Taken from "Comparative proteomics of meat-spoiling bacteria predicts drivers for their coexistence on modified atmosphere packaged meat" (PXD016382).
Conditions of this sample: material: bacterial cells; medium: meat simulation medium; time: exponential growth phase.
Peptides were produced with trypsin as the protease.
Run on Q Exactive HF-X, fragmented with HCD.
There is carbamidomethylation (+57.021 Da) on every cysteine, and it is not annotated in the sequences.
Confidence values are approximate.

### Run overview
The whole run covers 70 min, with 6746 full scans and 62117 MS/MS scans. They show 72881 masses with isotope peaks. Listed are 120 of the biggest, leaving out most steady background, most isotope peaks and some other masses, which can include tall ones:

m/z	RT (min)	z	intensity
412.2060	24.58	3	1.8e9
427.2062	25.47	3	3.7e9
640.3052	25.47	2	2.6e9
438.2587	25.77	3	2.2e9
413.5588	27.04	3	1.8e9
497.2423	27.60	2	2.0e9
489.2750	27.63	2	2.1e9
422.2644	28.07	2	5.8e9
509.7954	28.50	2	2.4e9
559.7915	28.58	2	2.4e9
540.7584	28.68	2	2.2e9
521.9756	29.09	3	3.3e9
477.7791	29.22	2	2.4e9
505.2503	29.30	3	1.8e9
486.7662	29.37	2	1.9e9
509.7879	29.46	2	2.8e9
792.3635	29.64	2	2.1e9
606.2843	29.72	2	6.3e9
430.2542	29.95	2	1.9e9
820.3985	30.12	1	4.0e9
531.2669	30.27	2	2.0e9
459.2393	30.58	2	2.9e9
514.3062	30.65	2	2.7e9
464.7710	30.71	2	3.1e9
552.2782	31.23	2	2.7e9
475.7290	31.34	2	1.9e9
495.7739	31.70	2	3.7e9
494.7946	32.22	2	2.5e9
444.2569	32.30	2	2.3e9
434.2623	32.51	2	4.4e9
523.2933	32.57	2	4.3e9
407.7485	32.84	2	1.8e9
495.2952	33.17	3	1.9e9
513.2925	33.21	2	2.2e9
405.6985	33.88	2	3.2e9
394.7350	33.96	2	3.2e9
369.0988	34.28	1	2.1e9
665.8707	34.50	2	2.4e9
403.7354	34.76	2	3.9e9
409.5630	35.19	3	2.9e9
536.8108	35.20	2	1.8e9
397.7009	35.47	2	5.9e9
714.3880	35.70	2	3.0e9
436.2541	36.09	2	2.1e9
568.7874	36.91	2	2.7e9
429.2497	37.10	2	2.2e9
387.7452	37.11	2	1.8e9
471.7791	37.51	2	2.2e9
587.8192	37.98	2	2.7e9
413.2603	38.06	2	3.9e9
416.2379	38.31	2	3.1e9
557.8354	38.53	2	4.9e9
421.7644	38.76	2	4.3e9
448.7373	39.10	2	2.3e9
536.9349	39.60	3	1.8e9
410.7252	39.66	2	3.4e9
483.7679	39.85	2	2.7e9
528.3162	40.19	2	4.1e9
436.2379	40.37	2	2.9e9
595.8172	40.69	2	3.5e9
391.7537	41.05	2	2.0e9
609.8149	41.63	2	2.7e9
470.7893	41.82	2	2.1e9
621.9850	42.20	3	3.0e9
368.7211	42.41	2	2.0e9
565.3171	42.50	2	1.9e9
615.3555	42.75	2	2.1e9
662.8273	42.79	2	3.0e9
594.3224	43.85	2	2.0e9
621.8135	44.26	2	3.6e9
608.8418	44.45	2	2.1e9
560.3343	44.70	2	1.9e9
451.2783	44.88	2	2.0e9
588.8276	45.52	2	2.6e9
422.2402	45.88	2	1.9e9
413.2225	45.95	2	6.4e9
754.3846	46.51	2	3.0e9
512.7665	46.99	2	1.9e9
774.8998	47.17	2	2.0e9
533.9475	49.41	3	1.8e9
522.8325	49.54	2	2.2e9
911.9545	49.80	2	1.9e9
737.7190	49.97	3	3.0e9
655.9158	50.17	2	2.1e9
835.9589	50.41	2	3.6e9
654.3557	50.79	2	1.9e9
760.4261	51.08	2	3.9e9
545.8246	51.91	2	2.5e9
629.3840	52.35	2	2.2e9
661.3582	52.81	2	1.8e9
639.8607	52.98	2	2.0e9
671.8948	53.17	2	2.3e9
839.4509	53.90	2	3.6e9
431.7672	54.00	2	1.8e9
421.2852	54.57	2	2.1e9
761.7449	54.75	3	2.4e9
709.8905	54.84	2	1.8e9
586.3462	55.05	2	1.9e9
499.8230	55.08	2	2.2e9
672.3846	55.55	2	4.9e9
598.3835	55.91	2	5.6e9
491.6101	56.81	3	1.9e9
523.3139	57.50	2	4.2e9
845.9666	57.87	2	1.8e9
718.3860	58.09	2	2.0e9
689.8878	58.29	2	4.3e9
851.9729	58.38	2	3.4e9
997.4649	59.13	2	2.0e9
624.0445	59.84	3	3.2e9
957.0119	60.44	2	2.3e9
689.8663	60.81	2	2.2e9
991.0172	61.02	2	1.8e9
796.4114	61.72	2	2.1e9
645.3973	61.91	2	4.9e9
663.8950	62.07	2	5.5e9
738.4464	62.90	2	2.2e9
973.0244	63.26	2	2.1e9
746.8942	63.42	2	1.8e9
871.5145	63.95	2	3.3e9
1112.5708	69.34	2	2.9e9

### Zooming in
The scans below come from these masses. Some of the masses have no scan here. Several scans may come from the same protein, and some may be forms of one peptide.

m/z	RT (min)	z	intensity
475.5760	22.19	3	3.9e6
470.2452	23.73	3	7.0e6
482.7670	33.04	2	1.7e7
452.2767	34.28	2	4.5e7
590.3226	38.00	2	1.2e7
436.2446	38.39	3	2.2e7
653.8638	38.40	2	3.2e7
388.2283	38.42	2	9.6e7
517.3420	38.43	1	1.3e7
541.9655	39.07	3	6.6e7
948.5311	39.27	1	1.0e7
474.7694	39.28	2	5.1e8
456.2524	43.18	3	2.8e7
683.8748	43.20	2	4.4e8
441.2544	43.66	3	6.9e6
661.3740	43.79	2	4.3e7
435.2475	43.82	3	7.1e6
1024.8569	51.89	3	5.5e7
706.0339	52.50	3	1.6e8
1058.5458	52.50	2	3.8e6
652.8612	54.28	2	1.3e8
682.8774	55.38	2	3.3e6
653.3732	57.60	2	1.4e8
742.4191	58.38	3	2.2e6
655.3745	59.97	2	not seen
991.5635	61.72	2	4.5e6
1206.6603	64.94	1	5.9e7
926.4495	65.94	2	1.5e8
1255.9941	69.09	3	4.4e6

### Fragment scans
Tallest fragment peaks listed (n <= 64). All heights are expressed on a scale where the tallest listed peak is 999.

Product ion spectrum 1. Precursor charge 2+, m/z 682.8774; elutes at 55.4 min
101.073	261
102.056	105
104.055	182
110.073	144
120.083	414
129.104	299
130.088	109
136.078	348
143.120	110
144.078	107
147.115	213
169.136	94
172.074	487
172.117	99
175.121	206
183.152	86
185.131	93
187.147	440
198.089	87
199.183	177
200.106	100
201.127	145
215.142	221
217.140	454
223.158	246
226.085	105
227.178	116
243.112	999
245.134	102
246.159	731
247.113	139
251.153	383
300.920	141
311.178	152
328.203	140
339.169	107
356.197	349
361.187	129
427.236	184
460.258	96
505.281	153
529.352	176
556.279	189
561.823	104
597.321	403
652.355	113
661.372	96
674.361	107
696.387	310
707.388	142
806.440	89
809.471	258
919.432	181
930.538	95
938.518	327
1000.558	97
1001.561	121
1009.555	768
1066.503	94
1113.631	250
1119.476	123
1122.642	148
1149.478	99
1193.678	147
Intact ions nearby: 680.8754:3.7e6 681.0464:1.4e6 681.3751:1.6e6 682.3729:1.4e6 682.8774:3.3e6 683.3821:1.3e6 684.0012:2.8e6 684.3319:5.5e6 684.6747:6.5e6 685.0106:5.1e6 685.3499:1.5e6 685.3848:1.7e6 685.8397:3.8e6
Sequence: (+43.01)-QAIAELVHVDAR, 90%
From: L-lactate dehydrogenase (ldh, A0AAW8RA11)
Peaks accounted for: 243.112 [b2], 1009.555 [y9], 246.159 [y2], 172.074 [b1], 597.321 [y5], 356.197 [b3], 938.518 [y8], 696.387 [y6], 101.073 [immonium Q], 809.471 [y7], 175.121 [y1], 556.279 [b5], 427.236 [b4], 505.281 [y9++], 1122.642 [y10], 1193.678 [y11], 110.073 [immonium H], 328.203 [a3], 361.187 [y3], 339.169 [b3-NH3], 674.361 [precursor-NH3++], 144.078 [a1], 102.056 [immonium E], 226.085 [b2-NH3], 561.823 [y10++], 460.258 [y4], 185.131 [int AI]

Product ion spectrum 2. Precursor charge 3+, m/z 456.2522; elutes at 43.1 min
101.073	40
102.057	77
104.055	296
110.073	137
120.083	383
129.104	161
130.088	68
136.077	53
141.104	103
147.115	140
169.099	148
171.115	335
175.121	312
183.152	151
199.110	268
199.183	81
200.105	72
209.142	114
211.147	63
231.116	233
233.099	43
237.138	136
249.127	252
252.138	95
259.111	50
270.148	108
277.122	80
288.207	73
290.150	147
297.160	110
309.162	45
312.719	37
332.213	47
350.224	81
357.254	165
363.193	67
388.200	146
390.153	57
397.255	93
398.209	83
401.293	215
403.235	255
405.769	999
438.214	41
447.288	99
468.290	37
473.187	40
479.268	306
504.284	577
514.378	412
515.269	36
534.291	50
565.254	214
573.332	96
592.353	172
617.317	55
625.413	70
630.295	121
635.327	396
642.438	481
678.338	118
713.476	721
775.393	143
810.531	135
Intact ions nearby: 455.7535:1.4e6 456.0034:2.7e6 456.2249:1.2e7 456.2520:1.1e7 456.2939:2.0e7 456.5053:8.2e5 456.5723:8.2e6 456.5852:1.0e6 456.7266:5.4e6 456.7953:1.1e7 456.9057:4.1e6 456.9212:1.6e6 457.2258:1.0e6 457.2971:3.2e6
Sequence: HVIEIPLSDSEK, 99%
From: L-lactate dehydrogenase (ldh, A0AAW8RA11)
Peaks accounted for: 479.268 [b4], 565.254 [y5], 592.353 [b5], 129.104 [y1-H2O], 388.200 [y7++], 775.393 [y7], 147.115 [y1], 110.073 [immonium H], 237.138 [b2], 678.338 [y6], 209.142 [a2], 350.224 [b3], 102.057 [immonium E], 130.088 [y1-NH3], 363.193 [y3], 332.213 [b3-H2O]
Likely interfering peptide: TPAQIILR/2 at m/z 456.29, with 175.121 [y1], 199.110 [b2], 270.148 [b3], 288.207 [y2], 398.209 [b4], 401.293 [y3], 514.378 [y4], 642.438 [y5], 713.476 [y6], 810.531 [y7]

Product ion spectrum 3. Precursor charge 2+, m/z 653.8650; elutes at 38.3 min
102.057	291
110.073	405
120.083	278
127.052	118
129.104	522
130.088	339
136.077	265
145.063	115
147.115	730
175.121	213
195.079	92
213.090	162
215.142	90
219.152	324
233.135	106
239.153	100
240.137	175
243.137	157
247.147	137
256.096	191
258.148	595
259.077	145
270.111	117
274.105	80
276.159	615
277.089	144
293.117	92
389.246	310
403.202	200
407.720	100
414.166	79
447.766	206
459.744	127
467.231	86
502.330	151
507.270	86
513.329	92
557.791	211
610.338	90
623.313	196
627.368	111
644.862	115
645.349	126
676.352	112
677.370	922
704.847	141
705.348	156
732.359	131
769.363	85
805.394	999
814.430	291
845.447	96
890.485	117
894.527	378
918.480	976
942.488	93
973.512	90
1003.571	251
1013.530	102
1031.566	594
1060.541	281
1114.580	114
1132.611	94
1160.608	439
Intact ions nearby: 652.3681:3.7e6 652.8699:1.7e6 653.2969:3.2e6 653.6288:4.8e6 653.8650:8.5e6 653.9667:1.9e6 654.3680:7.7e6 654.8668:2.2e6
Sequence: VRDAAYEIIEK, 99%
From: L-lactate dehydrogenase (ldh, A0AAW8RA11)
Peaks accounted for: 805.394 [b7], 918.480 [b8], 147.115 [y1], 276.159 [y2], 258.148 [y2-H2O], 1031.566 [b9], 129.104 [y1-H2O], 1160.608 [b10], 130.088 [y1-NH3], 389.246 [y3], 102.057 [immonium E], 136.077 [immonium Y], 1003.571 [a9], 403.202 [b7++], 243.137 [int EI], 502.330 [y4], 459.744 [b8++], 645.349 [precursor-NH3++], 890.485 [a8], 644.862 [precursor-H2O++], 676.352 [b6], 239.153 [b2-NH3], 1132.611 [a10], 293.117 [int YE], 215.142 [int EI-CO]

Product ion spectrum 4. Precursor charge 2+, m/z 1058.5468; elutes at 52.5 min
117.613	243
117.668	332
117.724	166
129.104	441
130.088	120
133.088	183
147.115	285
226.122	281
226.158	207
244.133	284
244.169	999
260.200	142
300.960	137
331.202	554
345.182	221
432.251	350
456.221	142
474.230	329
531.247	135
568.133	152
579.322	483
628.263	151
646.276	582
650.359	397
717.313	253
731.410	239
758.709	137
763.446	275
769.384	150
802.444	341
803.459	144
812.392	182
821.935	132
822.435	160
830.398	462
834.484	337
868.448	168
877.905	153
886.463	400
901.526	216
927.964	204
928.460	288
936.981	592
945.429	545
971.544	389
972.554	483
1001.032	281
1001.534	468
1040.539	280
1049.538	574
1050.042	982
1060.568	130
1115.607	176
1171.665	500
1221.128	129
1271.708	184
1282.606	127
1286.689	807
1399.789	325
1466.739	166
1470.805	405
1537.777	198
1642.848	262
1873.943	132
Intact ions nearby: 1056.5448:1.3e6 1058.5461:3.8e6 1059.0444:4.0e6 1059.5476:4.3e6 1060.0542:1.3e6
Sequence: DKTEGDAIDLSHALAFTSPK, 99%
From: L-lactate dehydrogenase (ldh, A0AAW8RA11)
Peaks accounted for: 244.169 [y2], 1050.042 [precursor-NH3++], 1286.689 [y12], 936.981 [y18++], 646.276 [b6], 1049.538 [precursor-H2O++], 331.202 [y3], 945.429 [b9], 1171.665 [y11], 579.322 [y5], 1001.534 [y19++ M+1], 830.398 [b8], 129.104 [y1-H2O], 1470.805 [y14], 886.463 [y17++], 650.359 [y6], 971.544 [y9], 432.251 [y4], 834.484 [y8], 474.230 [b4], 1399.789 [y13], 928.460 [y18-NH3++], 147.115 [y1], 244.133 [b2], 226.122 [b2-H2O], 1001.032 [y19++], 763.446 [y7], 1642.848 [y16], 717.313 [b7], 345.182 [b3], 226.158 [y2-H2O], 927.964 [b18-H2O++], 1537.777 [b15], 812.392 [b8-H2O], 1466.739 [b14], 822.435 [y16++ M+1], 628.263 [b6-H2O], 769.384 [b15++], 456.221 [b4-H2O], 531.247 [b5], 821.935 [y16++], 1282.606 [b12], 130.088 [y1-NH3]

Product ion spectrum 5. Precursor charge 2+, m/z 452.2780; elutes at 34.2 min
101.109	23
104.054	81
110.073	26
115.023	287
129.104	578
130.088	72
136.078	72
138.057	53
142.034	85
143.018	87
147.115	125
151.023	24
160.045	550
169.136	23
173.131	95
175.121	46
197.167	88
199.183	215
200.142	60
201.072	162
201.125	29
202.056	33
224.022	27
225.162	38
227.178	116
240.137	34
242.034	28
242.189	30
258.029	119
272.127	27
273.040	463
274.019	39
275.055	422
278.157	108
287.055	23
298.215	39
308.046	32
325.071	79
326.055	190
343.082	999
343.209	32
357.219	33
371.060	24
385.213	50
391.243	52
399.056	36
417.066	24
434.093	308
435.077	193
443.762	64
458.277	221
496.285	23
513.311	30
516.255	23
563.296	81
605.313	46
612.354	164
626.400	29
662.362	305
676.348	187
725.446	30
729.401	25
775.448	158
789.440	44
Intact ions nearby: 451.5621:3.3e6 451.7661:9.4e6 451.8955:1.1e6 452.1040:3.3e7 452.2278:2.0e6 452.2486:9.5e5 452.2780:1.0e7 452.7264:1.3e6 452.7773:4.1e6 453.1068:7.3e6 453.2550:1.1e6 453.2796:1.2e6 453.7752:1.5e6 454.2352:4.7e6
Sequence: KIVGDIMK, 99%
From: L-lactate dehydrogenase (ldh, A0AAW8RA11)
Peaks accounted for: 129.104 [y1-H2O], 662.362 [y6], 775.448 [y7], 147.115 [y1], 278.157 [y2], 563.296 [y5], 104.054 [immonium M], 130.088 [y1-NH3], 443.762 [precursor-NH3++], 391.243 [y3], 225.162 [b2-NH3], 513.311 [b5], 242.189 [b2], 626.400 [b6], 496.285 [b5-NH3], 101.109 [a1]

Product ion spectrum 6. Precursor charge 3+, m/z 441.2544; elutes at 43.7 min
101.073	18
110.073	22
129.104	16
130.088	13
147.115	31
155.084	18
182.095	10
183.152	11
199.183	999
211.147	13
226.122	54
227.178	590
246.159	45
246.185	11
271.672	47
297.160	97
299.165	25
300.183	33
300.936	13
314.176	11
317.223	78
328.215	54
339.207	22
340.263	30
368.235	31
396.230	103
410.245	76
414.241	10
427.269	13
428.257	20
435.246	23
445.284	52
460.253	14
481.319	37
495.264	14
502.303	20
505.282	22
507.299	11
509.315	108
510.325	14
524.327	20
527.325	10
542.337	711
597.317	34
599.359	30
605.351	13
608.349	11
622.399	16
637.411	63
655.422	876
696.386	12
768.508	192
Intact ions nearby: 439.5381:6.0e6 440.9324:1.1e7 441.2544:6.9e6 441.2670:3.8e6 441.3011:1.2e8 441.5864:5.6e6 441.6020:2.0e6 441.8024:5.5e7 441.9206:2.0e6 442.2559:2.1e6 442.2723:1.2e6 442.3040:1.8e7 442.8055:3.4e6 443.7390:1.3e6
Compared with scan 1, this peptide measures about 43.00 Da lighter. Recurring here: scan 1's y2, y4, y5, y6 and y9++.
Sequence: QAIAELVHVDAR, 90%
From: L-lactate dehydrogenase (ldh, A0AAW8RA11)
Peaks accounted for: 396.230 [y7-H2O++], 246.159 [y2], 597.317 [y5], 299.165 [y5++], 435.246 [precursor-H2O+++], 505.282 [y9++], 110.073 [immonium H], 101.073 [a1], 495.264 [b5-H2O], 460.253 [y4], 696.386 [y6], 608.349 [b6-H2O], 182.095 [b2-H2O]
Likely interfering peptide: IILPQAVK/2 at m/z 441.30, with 147.115 [y1], 227.178 [b2], 246.185 [y2], 317.223 [y3], 340.263 [b3], 445.284 [y4], 542.337 [y5], 655.422 [y6], 768.508 [y7]

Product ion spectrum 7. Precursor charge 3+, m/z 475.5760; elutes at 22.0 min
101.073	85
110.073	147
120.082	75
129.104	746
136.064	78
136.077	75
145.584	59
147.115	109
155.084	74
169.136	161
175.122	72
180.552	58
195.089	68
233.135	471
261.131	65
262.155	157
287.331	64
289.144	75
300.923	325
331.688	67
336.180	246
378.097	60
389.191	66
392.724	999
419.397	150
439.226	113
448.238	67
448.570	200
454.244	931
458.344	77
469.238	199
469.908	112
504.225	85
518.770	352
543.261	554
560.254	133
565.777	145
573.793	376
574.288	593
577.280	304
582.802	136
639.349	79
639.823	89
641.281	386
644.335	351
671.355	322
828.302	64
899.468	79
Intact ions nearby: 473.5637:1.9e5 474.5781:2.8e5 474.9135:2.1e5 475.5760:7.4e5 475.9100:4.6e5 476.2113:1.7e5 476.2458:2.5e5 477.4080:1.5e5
Sequence: M(+15.99)IQHDIKDH(+15.99)QK, 70%
From: L-lactate dehydrogenase (ldh, A0AAW8RA11), if the peptide is right
Peaks accounted for: 392.724 [y6++], 454.244 [precursor-CH4SO+++], 129.104 [y1-H2O], 574.288 [y9-NH3++], 543.261 [y4], 233.135 [a2], 641.281 [b5], 573.793 [y9-H2O++], 518.770 [y8++], 671.355 [y5], 577.280 [b5-CH4SO], 336.180 [y5++], 110.073 [immonium H], 582.802 [y9++], 147.115 [y1], 101.073 [immonium Q], 639.349 [y10++], 899.468 [y7], 389.191 [b3], 261.131 [b2]

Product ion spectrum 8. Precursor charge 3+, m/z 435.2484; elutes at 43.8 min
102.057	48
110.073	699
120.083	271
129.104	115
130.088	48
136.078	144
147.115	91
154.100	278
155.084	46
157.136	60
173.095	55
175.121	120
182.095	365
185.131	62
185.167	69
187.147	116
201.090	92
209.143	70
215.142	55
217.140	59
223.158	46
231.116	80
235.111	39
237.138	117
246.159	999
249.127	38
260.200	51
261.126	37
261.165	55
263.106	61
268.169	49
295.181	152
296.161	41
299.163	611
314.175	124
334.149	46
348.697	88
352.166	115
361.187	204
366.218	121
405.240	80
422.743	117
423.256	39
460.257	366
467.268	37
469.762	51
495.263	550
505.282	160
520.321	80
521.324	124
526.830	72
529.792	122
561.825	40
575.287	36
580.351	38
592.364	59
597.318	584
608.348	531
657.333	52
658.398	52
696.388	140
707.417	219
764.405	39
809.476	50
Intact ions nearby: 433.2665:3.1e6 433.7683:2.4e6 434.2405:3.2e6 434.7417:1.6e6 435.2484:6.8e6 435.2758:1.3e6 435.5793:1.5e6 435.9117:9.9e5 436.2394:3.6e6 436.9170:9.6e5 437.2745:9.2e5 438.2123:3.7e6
Sequence: unassigned

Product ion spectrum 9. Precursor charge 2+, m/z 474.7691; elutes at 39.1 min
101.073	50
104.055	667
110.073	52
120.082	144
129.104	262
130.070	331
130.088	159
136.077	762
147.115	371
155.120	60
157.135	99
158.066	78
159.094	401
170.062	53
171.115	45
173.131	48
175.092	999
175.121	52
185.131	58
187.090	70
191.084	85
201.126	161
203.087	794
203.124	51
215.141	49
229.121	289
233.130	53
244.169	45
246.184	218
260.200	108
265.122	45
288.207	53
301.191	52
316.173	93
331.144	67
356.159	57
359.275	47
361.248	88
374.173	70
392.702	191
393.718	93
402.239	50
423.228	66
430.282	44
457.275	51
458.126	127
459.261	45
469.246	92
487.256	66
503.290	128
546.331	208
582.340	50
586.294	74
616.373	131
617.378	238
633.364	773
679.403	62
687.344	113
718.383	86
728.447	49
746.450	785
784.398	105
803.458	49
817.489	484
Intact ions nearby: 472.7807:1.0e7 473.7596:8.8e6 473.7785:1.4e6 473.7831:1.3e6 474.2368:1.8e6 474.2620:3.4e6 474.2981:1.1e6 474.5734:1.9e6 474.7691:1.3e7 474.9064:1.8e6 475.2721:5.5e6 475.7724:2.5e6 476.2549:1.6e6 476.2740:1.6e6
Sequence: MALSANTLK, 99%
From: L-lactate dehydrogenase (ldh, A0AAW8RA11)
Peaks accounted for: 175.092 [a2], 203.087 [b2], 746.450 [y7], 633.364 [y6], 104.055 [immonium M], 817.489 [y8], 147.115 [y1], 129.104 [y1-H2O], 546.331 [y5], 201.126 [int LS], 130.088 [y1-NH3], 260.200 [y2], 157.135 [int AL-CO], 316.173 [b3], 361.248 [y3], 374.173 [int SANT], 185.131 [int AL], 215.141 [int TL], 173.131 [int LS-CO]
Likely interfering peptide: SGWITTGPK/2 at m/z 473.76, with 244.169 [y2], 301.191 [y3], 331.144 [b3], 402.239 [y4], 503.290 [y5], 616.373 [y6]

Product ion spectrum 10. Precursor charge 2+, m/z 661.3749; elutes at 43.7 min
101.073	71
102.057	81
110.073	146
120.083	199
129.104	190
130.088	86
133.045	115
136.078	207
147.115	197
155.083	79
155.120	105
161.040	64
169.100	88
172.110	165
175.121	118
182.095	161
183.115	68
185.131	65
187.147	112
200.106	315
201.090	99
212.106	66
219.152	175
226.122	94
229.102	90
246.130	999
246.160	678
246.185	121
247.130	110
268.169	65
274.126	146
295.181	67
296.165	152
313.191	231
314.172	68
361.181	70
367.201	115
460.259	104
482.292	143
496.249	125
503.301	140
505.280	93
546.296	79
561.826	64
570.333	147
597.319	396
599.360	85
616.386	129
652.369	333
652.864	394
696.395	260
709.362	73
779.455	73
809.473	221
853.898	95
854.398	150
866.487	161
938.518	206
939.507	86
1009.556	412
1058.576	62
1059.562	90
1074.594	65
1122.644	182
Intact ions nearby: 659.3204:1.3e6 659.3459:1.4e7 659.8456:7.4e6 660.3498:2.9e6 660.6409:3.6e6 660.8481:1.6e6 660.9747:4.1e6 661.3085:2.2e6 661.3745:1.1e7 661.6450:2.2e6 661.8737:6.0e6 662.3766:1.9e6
Same neutral mass as scan 6, in a different charge state and at about the same time. Shared peaks include scan 6's y2, y4, y5, y6 and y9++.
Sequence: QAIAELVHVDAR, 99%
From: L-lactate dehydrogenase (ldh, A0AAW8RA11)
Peaks accounted for: 246.160 [y2], 1009.556 [y9], 597.319 [y5], 652.864 [precursor-NH3++], 652.369 [precursor-H2O++], 200.106 [b2], 696.395 [y6], 313.191 [b3], 809.473 [y7], 938.518 [y8], 1122.644 [y10], 172.110 [a2], 182.095 [b2-H2O], 296.165 [b3-NH3], 110.073 [immonium H], 496.249 [b5-NH3], 175.121 [y1], 367.201 [b4-NH3], 460.259 [y4], 201.090 [int AE], 505.280 [y9++], 1059.562 [b10-NH3], 102.057 [immonium E], 101.073 [a1], 295.181 [b3-H2O], 185.131 [int AI], 561.826 [y10++], 1058.576 [b10-H2O]

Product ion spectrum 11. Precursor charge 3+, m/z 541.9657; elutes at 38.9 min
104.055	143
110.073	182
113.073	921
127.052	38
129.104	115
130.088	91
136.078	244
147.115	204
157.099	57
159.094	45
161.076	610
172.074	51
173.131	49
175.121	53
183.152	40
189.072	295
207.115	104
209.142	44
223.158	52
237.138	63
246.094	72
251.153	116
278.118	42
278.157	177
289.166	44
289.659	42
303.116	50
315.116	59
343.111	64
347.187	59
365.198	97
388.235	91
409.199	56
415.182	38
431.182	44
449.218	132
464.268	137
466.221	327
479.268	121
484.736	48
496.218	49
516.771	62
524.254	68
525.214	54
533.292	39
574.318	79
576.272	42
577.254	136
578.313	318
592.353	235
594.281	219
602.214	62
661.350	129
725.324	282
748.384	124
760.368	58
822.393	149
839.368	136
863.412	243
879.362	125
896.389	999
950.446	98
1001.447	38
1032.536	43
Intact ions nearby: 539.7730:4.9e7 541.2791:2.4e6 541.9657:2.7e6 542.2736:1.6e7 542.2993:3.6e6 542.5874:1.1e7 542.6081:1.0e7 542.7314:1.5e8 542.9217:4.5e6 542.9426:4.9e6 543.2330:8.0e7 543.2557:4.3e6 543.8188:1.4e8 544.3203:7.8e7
Against scan 2, this peptide measures about 257.14 Da heavier. The peaks in common include scan 2's b2, b4, b5 and y1. Moved by the same mass, divided by the ion's charge: scan 2's y5 to 822.393 (y7 here), y7 to 1032.536 (y9 here), y7++ to 516.771 (y9++ here).
Sequence: HVIEIPLSDSEKEK, 90%
From: L-lactate dehydrogenase (ldh, A0AAW8RA11)
Peaks accounted for: 592.353 [b5], 147.115 [y1], 110.073 [immonium H], 822.393 [y7], 479.268 [b4], 129.104 [y1-H2O], 130.088 [y1-NH3], 237.138 [b2], 516.771 [y9++], 209.142 [a2], 1032.536 [y9]
Likely interfering peptide: GMGNMQGMMK/2 at m/z 542.73, with 189.072 [b2], 246.094 [b3], 278.157 [y2], 409.199 [y3], 466.221 [y4], 594.281 [y5], 725.324 [y6], 839.368 [y7], 896.389 [y8]

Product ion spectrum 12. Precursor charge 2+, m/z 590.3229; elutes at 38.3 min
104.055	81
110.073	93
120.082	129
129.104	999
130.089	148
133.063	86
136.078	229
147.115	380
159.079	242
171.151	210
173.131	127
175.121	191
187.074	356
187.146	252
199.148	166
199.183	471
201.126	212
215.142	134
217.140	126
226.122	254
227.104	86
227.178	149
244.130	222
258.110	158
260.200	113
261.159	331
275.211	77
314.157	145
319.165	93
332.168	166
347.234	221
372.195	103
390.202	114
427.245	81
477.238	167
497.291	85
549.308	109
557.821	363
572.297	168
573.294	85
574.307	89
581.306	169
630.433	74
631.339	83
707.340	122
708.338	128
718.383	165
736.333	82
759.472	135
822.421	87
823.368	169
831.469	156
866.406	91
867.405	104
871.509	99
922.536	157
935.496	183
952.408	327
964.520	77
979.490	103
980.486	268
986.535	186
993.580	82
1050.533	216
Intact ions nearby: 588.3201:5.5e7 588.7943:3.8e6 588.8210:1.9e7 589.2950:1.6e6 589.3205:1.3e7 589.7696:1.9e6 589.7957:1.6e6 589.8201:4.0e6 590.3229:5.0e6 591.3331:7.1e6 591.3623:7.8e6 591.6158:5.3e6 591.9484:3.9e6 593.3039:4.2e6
Sequence: DAAYEIIEKK, 99%
From: L-lactate dehydrogenase (ldh, A0AAW8RA11)
Peaks accounted for: 129.104 [y1-H2O], 147.115 [y1], 187.074 [b2], 159.079 [a2], 136.078 [immonium Y], 258.110 [b3], 922.536 [y7], 130.089 [y1-NH3], 759.472 [y6], 497.291 [y8++], 993.580 [y8], 275.211 [y2], 630.433 [y5]

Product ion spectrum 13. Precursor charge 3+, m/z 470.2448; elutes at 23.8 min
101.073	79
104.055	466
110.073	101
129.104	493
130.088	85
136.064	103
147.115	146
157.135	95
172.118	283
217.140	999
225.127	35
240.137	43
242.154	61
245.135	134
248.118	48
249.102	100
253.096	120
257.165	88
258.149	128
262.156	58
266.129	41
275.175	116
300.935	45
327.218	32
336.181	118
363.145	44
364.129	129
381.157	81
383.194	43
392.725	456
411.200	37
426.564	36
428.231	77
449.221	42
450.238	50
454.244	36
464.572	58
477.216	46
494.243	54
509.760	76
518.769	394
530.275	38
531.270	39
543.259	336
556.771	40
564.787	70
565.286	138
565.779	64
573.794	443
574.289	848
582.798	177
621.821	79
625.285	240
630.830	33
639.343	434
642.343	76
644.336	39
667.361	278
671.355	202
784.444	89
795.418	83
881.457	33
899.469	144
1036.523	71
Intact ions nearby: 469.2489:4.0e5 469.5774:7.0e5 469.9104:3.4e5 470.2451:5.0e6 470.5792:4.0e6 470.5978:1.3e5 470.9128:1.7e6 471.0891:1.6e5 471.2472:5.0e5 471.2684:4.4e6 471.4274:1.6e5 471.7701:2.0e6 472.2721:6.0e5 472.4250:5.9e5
Sequence: MIQHDIKDH(+15.99)QK, 90%
From: L-lactate dehydrogenase (ldh, A0AAW8RA11)
Peaks accounted for: 217.140 [a2], 574.289 [y9-NH3++], 129.104 [y1-H2O], 104.055 [immonium M], 392.725 [y6++], 573.794 [y9-H2O++], 639.343 [y10++], 518.769 [y8++], 543.259 [y4], 625.285 [b5], 671.355 [y5], 582.798 [y9++], 147.115 [y1], 899.469 [y7], 245.135 [b2], 258.149 [y2-NH3], 253.096 [int HD], 336.181 [y5++], 275.175 [y2], 110.073 [immonium H], 784.444 [y6], 257.165 [y2-H2O], 130.088 [y1-NH3], 381.157 [int QHD], 101.073 [immonium Q], 428.231 [y3], 509.760 [y8-H2O++], 1036.523 [y8], 242.154 [int IQ], 464.572 [precursor-NH3+++], 494.243 [int IQHD], 450.238 [y7++], 266.129 [int QH], 411.200 [y3-NH3], 426.564 [y10+++], 881.457 [y7-H2O], 630.830 [y10-NH3++]

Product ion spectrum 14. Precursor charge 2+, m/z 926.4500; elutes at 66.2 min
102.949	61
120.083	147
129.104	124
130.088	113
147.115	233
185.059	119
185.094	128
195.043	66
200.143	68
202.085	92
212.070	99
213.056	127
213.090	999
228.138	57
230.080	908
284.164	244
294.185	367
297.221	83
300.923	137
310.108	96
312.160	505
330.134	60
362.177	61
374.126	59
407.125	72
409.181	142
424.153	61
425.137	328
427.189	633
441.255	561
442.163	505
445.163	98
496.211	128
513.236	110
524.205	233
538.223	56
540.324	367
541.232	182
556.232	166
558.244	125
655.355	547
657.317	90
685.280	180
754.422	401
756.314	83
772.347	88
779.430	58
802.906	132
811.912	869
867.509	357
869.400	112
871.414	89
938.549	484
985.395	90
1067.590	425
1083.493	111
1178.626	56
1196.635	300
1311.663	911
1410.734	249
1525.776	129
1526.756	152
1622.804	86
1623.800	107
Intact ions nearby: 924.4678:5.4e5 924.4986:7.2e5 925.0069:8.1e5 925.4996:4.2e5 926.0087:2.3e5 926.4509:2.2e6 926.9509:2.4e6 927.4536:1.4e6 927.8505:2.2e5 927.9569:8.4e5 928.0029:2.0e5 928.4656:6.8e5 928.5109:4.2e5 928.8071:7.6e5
Sequence: DNPDVDEEALVDVFFK, 99%
From: L-lactate dehydrogenase (ldh, A0AAW8RA11)
Peaks accounted for: 213.090 [int PD], 1311.663 [y11], 230.080 [b2], 811.912 [y14++], 427.189 [int PDVD], 441.255 [y3], 655.355 [y5], 312.160 [int PDV], 442.163 [b4], 938.549 [y8], 1067.590 [y9], 754.422 [y6], 294.185 [y2], 540.324 [y4], 867.509 [y7], 425.137 [b4-NH3], 1196.635 [y10], 1410.734 [y12], 147.115 [y1], 524.205 [b5-NH3], 541.232 [b5], 685.280 [int PDVDEE], 556.232 [int PDVDE], 120.083 [immonium F], 802.906 [y14-H2O++], 185.094 [int PD-CO], 213.056 [b2-NH3], 129.104 [y1-H2O], 130.088 [y1-NH3], 513.236 [a5], 1623.800 [y14 M+1], 212.070 [b2-H2O], 445.163 [int DEEA], 310.108 [b3-NH3], 202.085 [a2], 985.395 [b9], 1622.804 [y14], 362.177 [int DVF], 424.153 [b4-H2O], 330.134 [int DVD], 374.126 [int DEE], 1178.626 [y10-H2O]

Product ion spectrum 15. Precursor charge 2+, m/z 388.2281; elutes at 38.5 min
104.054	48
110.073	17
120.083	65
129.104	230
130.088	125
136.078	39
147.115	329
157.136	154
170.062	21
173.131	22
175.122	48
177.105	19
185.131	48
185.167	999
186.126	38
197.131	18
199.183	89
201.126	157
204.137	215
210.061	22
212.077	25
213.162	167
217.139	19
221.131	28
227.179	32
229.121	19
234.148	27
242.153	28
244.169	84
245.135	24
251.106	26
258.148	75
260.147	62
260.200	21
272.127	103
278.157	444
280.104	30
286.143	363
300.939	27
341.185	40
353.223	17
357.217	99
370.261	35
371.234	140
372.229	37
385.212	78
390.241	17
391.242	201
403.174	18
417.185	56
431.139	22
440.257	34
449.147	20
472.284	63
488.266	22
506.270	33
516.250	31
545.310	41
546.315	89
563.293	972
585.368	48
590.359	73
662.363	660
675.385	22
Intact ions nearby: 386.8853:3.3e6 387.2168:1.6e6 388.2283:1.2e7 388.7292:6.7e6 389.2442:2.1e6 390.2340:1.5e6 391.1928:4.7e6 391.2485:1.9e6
Relative to scan 5, the neutral mass is about 128.10 Da lighter. Shared peaks include scan 5's y1, y2, y3, y5 and y6. Shifted by that mass: scan 5's b5 to 385.212 (b4 here).
Sequence: IVGDIMK, 99%
From: L-lactate dehydrogenase (ldh, A0AAW8RA11)
Peaks accounted for: 185.167 [a2], 563.293 [y5], 662.363 [y6], 278.157 [y2], 286.143 [int GDI], 147.115 [y1], 129.104 [y1-H2O], 391.242 [y3], 213.162 [b2], 201.126 [int DI-CO], 130.088 [y1-NH3], 272.127 [int VGD], 357.217 [a4], 385.212 [b4], 260.147 [y2-H2O], 417.185 [int GDIM], 104.054 [immonium M], 506.270 [y4], 245.135 [int IM], 229.121 [int DI], 217.139 [int IM-CO]

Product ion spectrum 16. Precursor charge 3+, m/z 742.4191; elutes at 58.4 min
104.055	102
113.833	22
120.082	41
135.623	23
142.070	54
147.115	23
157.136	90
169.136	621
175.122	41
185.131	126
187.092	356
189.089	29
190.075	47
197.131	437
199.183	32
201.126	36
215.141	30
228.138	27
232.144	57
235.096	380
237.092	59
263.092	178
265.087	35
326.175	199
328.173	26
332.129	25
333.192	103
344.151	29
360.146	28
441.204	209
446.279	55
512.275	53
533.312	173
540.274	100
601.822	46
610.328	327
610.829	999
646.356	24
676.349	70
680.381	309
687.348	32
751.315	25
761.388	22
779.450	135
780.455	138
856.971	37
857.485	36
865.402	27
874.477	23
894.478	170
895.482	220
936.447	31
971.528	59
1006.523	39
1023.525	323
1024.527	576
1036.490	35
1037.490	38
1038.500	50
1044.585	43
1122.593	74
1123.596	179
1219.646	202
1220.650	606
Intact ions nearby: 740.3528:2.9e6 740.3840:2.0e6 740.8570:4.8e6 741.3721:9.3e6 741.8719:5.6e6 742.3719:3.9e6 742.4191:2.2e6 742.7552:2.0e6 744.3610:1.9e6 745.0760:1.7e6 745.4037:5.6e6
Sequence: ALVTQNIAQEIGIIDIDRDK, 85%
From: L-lactate dehydrogenase (ldh, A0AAW8RA11)
Peaks accounted for: 610.328 [b6-NH3], 185.131 [b2], 157.136 [a2], 971.528 [y17++], 1044.585 [y9], 856.971 [y15++], 646.356 [y5], 874.477 [y7], 147.115 [y1], 761.388 [y6]

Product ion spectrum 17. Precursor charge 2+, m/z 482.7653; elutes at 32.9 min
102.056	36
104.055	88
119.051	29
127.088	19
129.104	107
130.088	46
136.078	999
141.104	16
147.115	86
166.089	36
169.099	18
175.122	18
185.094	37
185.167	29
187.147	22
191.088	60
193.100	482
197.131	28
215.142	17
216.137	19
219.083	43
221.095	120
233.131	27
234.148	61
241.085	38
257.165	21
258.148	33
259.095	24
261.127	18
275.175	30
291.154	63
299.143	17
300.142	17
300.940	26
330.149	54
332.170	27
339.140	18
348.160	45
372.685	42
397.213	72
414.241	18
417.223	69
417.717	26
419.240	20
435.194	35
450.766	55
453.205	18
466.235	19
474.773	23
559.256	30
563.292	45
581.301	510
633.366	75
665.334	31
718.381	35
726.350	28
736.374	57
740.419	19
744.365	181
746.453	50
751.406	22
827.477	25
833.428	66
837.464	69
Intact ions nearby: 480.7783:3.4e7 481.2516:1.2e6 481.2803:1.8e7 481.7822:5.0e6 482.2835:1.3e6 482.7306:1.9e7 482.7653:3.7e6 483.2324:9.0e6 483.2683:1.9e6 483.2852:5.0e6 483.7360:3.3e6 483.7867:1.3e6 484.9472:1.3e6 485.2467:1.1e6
Against scan 9, this peptide measures about 15.99 Da heavier. The peaks in common include scan 9's y1, y6 and y7. Moved by the same mass: scan 9's b2 to 219.083, b3 to 332.170.
Sequence: M(+15.99)ALSANTLK, 90%
From: L-lactate dehydrogenase (ldh, A0AAW8RA11)
Peaks accounted for: 129.104 [y1-H2O], 104.055 [immonium M], 147.115 [y1], 633.366 [y6], 191.088 [a2], 450.766 [precursor-CH4SO++], 746.453 [y7], 130.088 [y1-NH3], 219.083 [b2], 332.170 [b3]

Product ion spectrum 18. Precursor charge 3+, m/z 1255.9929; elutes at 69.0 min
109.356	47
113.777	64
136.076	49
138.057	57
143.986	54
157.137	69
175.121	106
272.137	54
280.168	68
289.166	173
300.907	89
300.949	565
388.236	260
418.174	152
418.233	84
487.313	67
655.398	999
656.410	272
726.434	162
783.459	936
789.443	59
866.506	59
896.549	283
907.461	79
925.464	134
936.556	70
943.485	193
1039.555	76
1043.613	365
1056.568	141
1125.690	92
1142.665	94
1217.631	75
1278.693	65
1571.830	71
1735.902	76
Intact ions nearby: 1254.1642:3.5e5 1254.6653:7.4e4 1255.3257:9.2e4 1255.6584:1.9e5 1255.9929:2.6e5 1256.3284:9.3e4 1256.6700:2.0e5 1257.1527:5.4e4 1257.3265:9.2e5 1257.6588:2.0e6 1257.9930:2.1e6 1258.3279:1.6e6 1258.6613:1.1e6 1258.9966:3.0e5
Sequence: AILNDESSILPLSVYLDGEYGQEDVFIGAPAVVNR isolated at M+2, 90%
From: L-lactate dehydrogenase (ldh, A0AAW8RA11)
Peaks accounted for: 655.398 [y6], 783.459 [y8], 1043.613 [y10], 896.549 [y9], 388.236 [y3], 943.485 [b9], 289.166 [y2], 726.434 [y7], 1056.568 [b10], 175.121 [y1], 1039.555 [b10-NH3], 1571.830 [y15], 157.137 [a2], 272.137 [y2-NH3], 136.076 [immonium Y]

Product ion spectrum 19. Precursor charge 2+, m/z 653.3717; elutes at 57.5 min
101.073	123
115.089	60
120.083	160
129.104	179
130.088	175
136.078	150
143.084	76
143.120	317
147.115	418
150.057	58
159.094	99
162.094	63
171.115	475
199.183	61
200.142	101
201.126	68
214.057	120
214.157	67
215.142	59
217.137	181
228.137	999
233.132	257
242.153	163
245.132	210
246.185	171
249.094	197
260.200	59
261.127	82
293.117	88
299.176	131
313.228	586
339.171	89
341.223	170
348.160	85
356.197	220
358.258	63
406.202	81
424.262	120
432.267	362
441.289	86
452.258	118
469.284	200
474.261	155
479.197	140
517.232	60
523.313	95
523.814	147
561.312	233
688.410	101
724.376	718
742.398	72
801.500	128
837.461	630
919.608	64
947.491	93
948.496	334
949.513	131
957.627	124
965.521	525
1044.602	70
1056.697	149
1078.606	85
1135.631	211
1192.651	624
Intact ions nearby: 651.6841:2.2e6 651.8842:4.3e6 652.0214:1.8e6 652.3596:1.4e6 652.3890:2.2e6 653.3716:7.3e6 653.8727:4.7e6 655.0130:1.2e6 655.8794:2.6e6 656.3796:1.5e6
Sequence: IGGLQIYEWVK, 99%
From: L-lactate dehydrogenase (ldh, A0AAW8RA11)
Peaks accounted for: 228.137 [b3], 724.376 [y5], 837.461 [y6], 1192.651 [y10], 313.228 [a4], 965.521 [y7], 171.115 [b2], 147.115 [y1], 432.267 [y3], 948.496 [y7-NH3], 143.120 [a2], 561.312 [y4], 356.197 [int GGLQ], 1135.631 [y9], 469.284 [b5], 129.104 [y1-H2O], 130.088 [y1-NH3], 246.185 [y2], 341.223 [b4], 242.153 [int LQ], 474.261 [y7-H2O++], 136.078 [immonium Y], 479.197 [int YEW], 299.176 [int GLQ], 101.073 [immonium Q], 452.258 [b5-NH3], 200.142 [a3], 159.094 [immonium W], 293.117 [int YE], 441.289 [a5], 1078.606 [y8], 406.202 [int IYE], 214.157 [int LQ-CO]

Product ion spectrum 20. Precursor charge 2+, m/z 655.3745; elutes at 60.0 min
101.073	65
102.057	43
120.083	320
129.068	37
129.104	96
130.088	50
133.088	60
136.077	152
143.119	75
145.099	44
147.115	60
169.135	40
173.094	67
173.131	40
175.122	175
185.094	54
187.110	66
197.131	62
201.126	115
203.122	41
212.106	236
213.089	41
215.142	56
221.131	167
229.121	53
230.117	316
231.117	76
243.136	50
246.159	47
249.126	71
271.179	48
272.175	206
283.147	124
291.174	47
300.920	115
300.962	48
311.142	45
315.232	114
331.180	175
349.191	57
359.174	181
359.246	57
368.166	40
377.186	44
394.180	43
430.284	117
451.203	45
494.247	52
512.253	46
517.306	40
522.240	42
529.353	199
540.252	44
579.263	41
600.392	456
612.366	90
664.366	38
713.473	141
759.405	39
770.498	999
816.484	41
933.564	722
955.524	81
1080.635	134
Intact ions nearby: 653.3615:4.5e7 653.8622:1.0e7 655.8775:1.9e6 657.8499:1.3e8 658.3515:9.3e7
Sequence: GATFYGIAVALAR, 99%
From: L-lactate dehydrogenase (ldh, A0AAW8RA11)
Peaks accounted for: 770.498 [y8], 933.564 [y9], 600.392 [y6], 120.083 [immonium F], 230.117 [b3], 212.106 [b3-H2O], 529.353 [y5], 359.174 [b4-H2O], 175.122 [y1], 221.131 [int TF-CO], 136.077 [immonium Y], 713.473 [y7], 1080.635 [y10], 283.147 [int FY-CO], 430.284 [y4], 231.117 [int TF-H2O], 249.126 [int TF], 173.094 [int AT], 101.073 [a2], 359.246 [y3], 349.191 [a4], 246.159 [y2], 311.142 [int FY], 377.186 [b4], 540.252 [b5], 145.099 [int AT-CO], 522.240 [b5-H2O], 579.263 [b6-H2O], 368.166 [int FYG], 129.068 [b2]

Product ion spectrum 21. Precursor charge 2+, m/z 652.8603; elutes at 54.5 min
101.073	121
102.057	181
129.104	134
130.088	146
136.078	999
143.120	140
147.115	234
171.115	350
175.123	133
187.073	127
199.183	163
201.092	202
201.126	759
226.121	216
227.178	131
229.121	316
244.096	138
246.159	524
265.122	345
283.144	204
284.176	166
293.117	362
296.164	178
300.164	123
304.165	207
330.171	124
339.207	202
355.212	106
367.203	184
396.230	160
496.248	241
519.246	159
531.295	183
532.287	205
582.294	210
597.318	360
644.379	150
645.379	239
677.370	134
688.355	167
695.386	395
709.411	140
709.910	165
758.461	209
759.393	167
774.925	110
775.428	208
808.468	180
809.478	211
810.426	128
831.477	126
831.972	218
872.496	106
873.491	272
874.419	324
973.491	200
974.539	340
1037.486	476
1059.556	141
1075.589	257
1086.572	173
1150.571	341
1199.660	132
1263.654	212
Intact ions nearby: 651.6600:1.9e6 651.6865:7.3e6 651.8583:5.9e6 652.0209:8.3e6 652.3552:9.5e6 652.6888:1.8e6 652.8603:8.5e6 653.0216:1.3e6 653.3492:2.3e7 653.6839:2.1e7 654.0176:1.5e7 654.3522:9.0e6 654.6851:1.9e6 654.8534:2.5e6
Compared with scan 10, this peptide measures about 17.03 Da lighter. The peaks in common include scan 10's y1, y2, y5 and y7. Shifted by that mass: that scan's b3 to 296.164.
Sequence: (-17.03)-QAIAELVHVDAR, 90%
From: L-lactate dehydrogenase (ldh, A0AAW8RA11)
Peaks accounted for: 246.159 [y2], 597.318 [y5], 496.248 [b5], 809.478 [y7], 339.207 [a4], 367.203 [b4], 102.057 [immonium E], 296.164 [b3], 396.230 [y7-H2O++], 1059.556 [b10], 175.123 [y1], 101.073 [immonium Q]
Likely interfering peptide: LGEGPQIIIYDASM(+15.99)VAHK/3 at m/z 653.35, with 147.115 [y1], 171.115 [b2], 284.176 [y2], 355.212 [y3], 582.294 [b6], 688.355 [y6], 695.386 [b7], 759.393 [y7], 808.468 [b8], 874.419 [y8], 1037.486 [y9], 1150.571 [y10], 1263.654 [y11]

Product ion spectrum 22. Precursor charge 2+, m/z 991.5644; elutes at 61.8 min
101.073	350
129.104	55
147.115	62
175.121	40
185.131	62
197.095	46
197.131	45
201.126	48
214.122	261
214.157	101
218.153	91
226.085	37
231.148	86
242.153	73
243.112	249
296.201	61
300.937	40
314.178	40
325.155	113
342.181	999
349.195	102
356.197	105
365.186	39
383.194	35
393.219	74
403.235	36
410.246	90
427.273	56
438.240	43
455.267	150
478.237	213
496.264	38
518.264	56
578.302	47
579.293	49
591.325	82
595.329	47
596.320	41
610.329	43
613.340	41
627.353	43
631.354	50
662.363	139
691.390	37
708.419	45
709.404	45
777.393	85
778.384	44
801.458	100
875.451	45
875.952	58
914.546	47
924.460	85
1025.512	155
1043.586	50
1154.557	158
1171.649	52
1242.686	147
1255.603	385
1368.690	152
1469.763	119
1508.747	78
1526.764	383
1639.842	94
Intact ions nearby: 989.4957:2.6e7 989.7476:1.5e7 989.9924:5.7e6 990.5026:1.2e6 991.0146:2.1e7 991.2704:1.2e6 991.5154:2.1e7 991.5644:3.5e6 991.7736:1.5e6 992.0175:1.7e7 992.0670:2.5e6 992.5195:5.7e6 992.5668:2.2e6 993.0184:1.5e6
Against scan 16, the neutral mass is about 243.12 Da lighter. Recurring here: that scan's b2. Shifted by that mass: that scan's y5 to 403.235 (y3 here), y6 to 518.264 (y4 here), y7 to 631.354 (y5 here), y9 to 801.458 (y7 here).
Sequence: ALVTQNIAQEIGIIDIDR, 90%
From: L-lactate dehydrogenase (ldh, A0AAW8RA11)
Peaks accounted for: 101.073 [immonium Q], 1242.686 [y11], 801.458 [y7], 185.131 [b2], 518.264 [y4], 1171.649 [y10], 1043.586 [y9], 631.354 [y5], 914.546 [y8], 627.353 [b6], 610.329 [b6-NH3], 613.340 [y5-H2O], 175.121 [y1], 403.235 [y3]

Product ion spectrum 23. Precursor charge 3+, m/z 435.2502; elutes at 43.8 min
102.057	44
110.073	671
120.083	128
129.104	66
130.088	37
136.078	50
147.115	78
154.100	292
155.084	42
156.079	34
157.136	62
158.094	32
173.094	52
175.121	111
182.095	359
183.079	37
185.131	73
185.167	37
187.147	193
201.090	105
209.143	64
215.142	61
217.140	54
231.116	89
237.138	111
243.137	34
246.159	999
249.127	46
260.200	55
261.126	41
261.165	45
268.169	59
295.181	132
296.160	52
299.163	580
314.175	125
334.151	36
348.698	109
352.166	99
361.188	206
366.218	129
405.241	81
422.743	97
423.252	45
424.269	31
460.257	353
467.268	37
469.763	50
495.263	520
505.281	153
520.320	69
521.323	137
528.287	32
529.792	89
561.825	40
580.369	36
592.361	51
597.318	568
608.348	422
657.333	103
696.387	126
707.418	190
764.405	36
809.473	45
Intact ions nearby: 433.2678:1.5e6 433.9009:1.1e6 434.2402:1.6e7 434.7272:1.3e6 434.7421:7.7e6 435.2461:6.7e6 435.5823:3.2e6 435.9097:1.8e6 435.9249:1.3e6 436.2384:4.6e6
Sequence: unassigned

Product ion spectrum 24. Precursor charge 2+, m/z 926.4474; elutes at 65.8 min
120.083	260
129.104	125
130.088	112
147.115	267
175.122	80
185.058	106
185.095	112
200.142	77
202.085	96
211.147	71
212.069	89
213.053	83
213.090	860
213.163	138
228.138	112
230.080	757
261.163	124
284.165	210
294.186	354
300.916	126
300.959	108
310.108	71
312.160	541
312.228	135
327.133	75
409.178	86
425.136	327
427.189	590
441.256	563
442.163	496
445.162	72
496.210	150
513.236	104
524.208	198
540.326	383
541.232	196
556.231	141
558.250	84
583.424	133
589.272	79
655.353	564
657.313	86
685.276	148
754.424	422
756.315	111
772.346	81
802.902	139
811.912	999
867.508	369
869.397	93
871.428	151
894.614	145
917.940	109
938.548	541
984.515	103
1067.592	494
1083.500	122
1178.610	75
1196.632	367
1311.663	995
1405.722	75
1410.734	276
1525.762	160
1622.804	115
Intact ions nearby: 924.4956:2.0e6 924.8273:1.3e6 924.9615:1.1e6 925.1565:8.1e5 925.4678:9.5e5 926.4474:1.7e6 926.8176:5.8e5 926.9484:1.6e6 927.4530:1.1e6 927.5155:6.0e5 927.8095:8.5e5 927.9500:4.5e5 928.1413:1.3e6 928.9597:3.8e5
The same precursor as scan 14 and at about the same time. The peaks in common include that scan's y7, y8, y9, y10, y11, y12, y14 and y14++.
Sequence: DNPDVDEEALVDVFFK, 99%
From: L-lactate dehydrogenase (ldh, A0AAW8RA11)
Peaks accounted for: 811.912 [y14++], 1311.663 [y11], 213.090 [int PD], 230.080 [b2], 427.189 [int PDVD], 655.353 [y5], 441.256 [y3], 938.548 [y8], 312.160 [int PDV], 442.163 [b4], 1067.592 [y9], 754.424 [y6], 540.326 [y4], 867.508 [y7], 1196.632 [y10], 294.186 [y2], 425.136 [b4-NH3], 1410.734 [y12], 147.115 [y1], 120.083 [immonium F], 524.208 [b5-NH3], 541.232 [b5], 1525.762 [y13], 685.276 [int PDVDEE], 556.231 [int PDVDE], 802.902 [y14-H2O++], 213.163 [int LV], 129.104 [y1-H2O], 1622.804 [y14], 185.095 [int PD-CO], 130.088 [y1-NH3], 917.940 [precursor-NH3++], 513.236 [a5], 202.085 [a2], 212.069 [b2-H2O], 213.053 [b2-NH3], 327.133 [b3], 445.162 [int DEEA], 310.108 [b3-NH3]

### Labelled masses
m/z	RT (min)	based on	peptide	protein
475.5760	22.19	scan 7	M(+15.99)IQHDIKDH(+15.99)QK (uncertain)	ldh, if the peptide is right
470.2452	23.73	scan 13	MIQHDIKDH(+15.99)QK	ldh
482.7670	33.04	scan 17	M(+15.99)ALSANTLK	ldh
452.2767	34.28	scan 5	KIVGDIMK	ldh
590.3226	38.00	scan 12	DAAYEIIEKK	ldh
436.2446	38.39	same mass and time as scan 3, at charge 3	VRDAAYEIIEK	ldh
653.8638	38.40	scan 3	VRDAAYEIIEK	ldh
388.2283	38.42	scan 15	IVGDIMK	ldh
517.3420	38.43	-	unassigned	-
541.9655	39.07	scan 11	HVIEIPLSDSEKEK	ldh
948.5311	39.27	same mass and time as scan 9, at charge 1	MALSANTLK	ldh
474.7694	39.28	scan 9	MALSANTLK	ldh
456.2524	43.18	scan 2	HVIEIPLSDSEK	ldh
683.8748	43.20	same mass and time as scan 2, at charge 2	HVIEIPLSDSEK	ldh
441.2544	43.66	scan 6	QAIAELVHVDAR	ldh
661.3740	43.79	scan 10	QAIAELVHVDAR	ldh
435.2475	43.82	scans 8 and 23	unassigned	-
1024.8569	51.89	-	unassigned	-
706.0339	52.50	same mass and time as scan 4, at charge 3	DKTEGDAIDLSHALAFTSPK	ldh
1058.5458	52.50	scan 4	DKTEGDAIDLSHALAFTSPK	ldh
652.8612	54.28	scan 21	(-17.03)-QAIAELVHVDAR	ldh
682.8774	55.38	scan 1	(+43.01)-QAIAELVHVDAR	ldh
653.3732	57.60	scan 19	IGGLQIYEWVK	ldh
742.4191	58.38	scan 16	ALVTQNIAQEIGIIDIDRDK	ldh
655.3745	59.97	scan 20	GATFYGIAVALAR	ldh
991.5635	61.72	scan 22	ALVTQNIAQEIGIIDIDR	ldh
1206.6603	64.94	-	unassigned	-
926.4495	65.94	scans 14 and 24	DNPDVDEEALVDVFFK	ldh
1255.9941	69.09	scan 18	AILNDESSILPLSVYLDGEYGQEDVFIGAPAVVNR isolated at M+2	ldh

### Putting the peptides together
- Scans 1, 2, 3, 4, 5, 6, 9, 10, 11, 12, 13, 14, 15, 16, 17, 18, 19, 20, 21, 22 and 24: 16 peptides of L-lactate dehydrogenase (ldh, A0AAW8RA11). These scans cover residues 1-11, 27-64, 107-114, 160-171, 194-245, 249-283 and 288-310 of its 322 residues. Scan 7 may belong here too.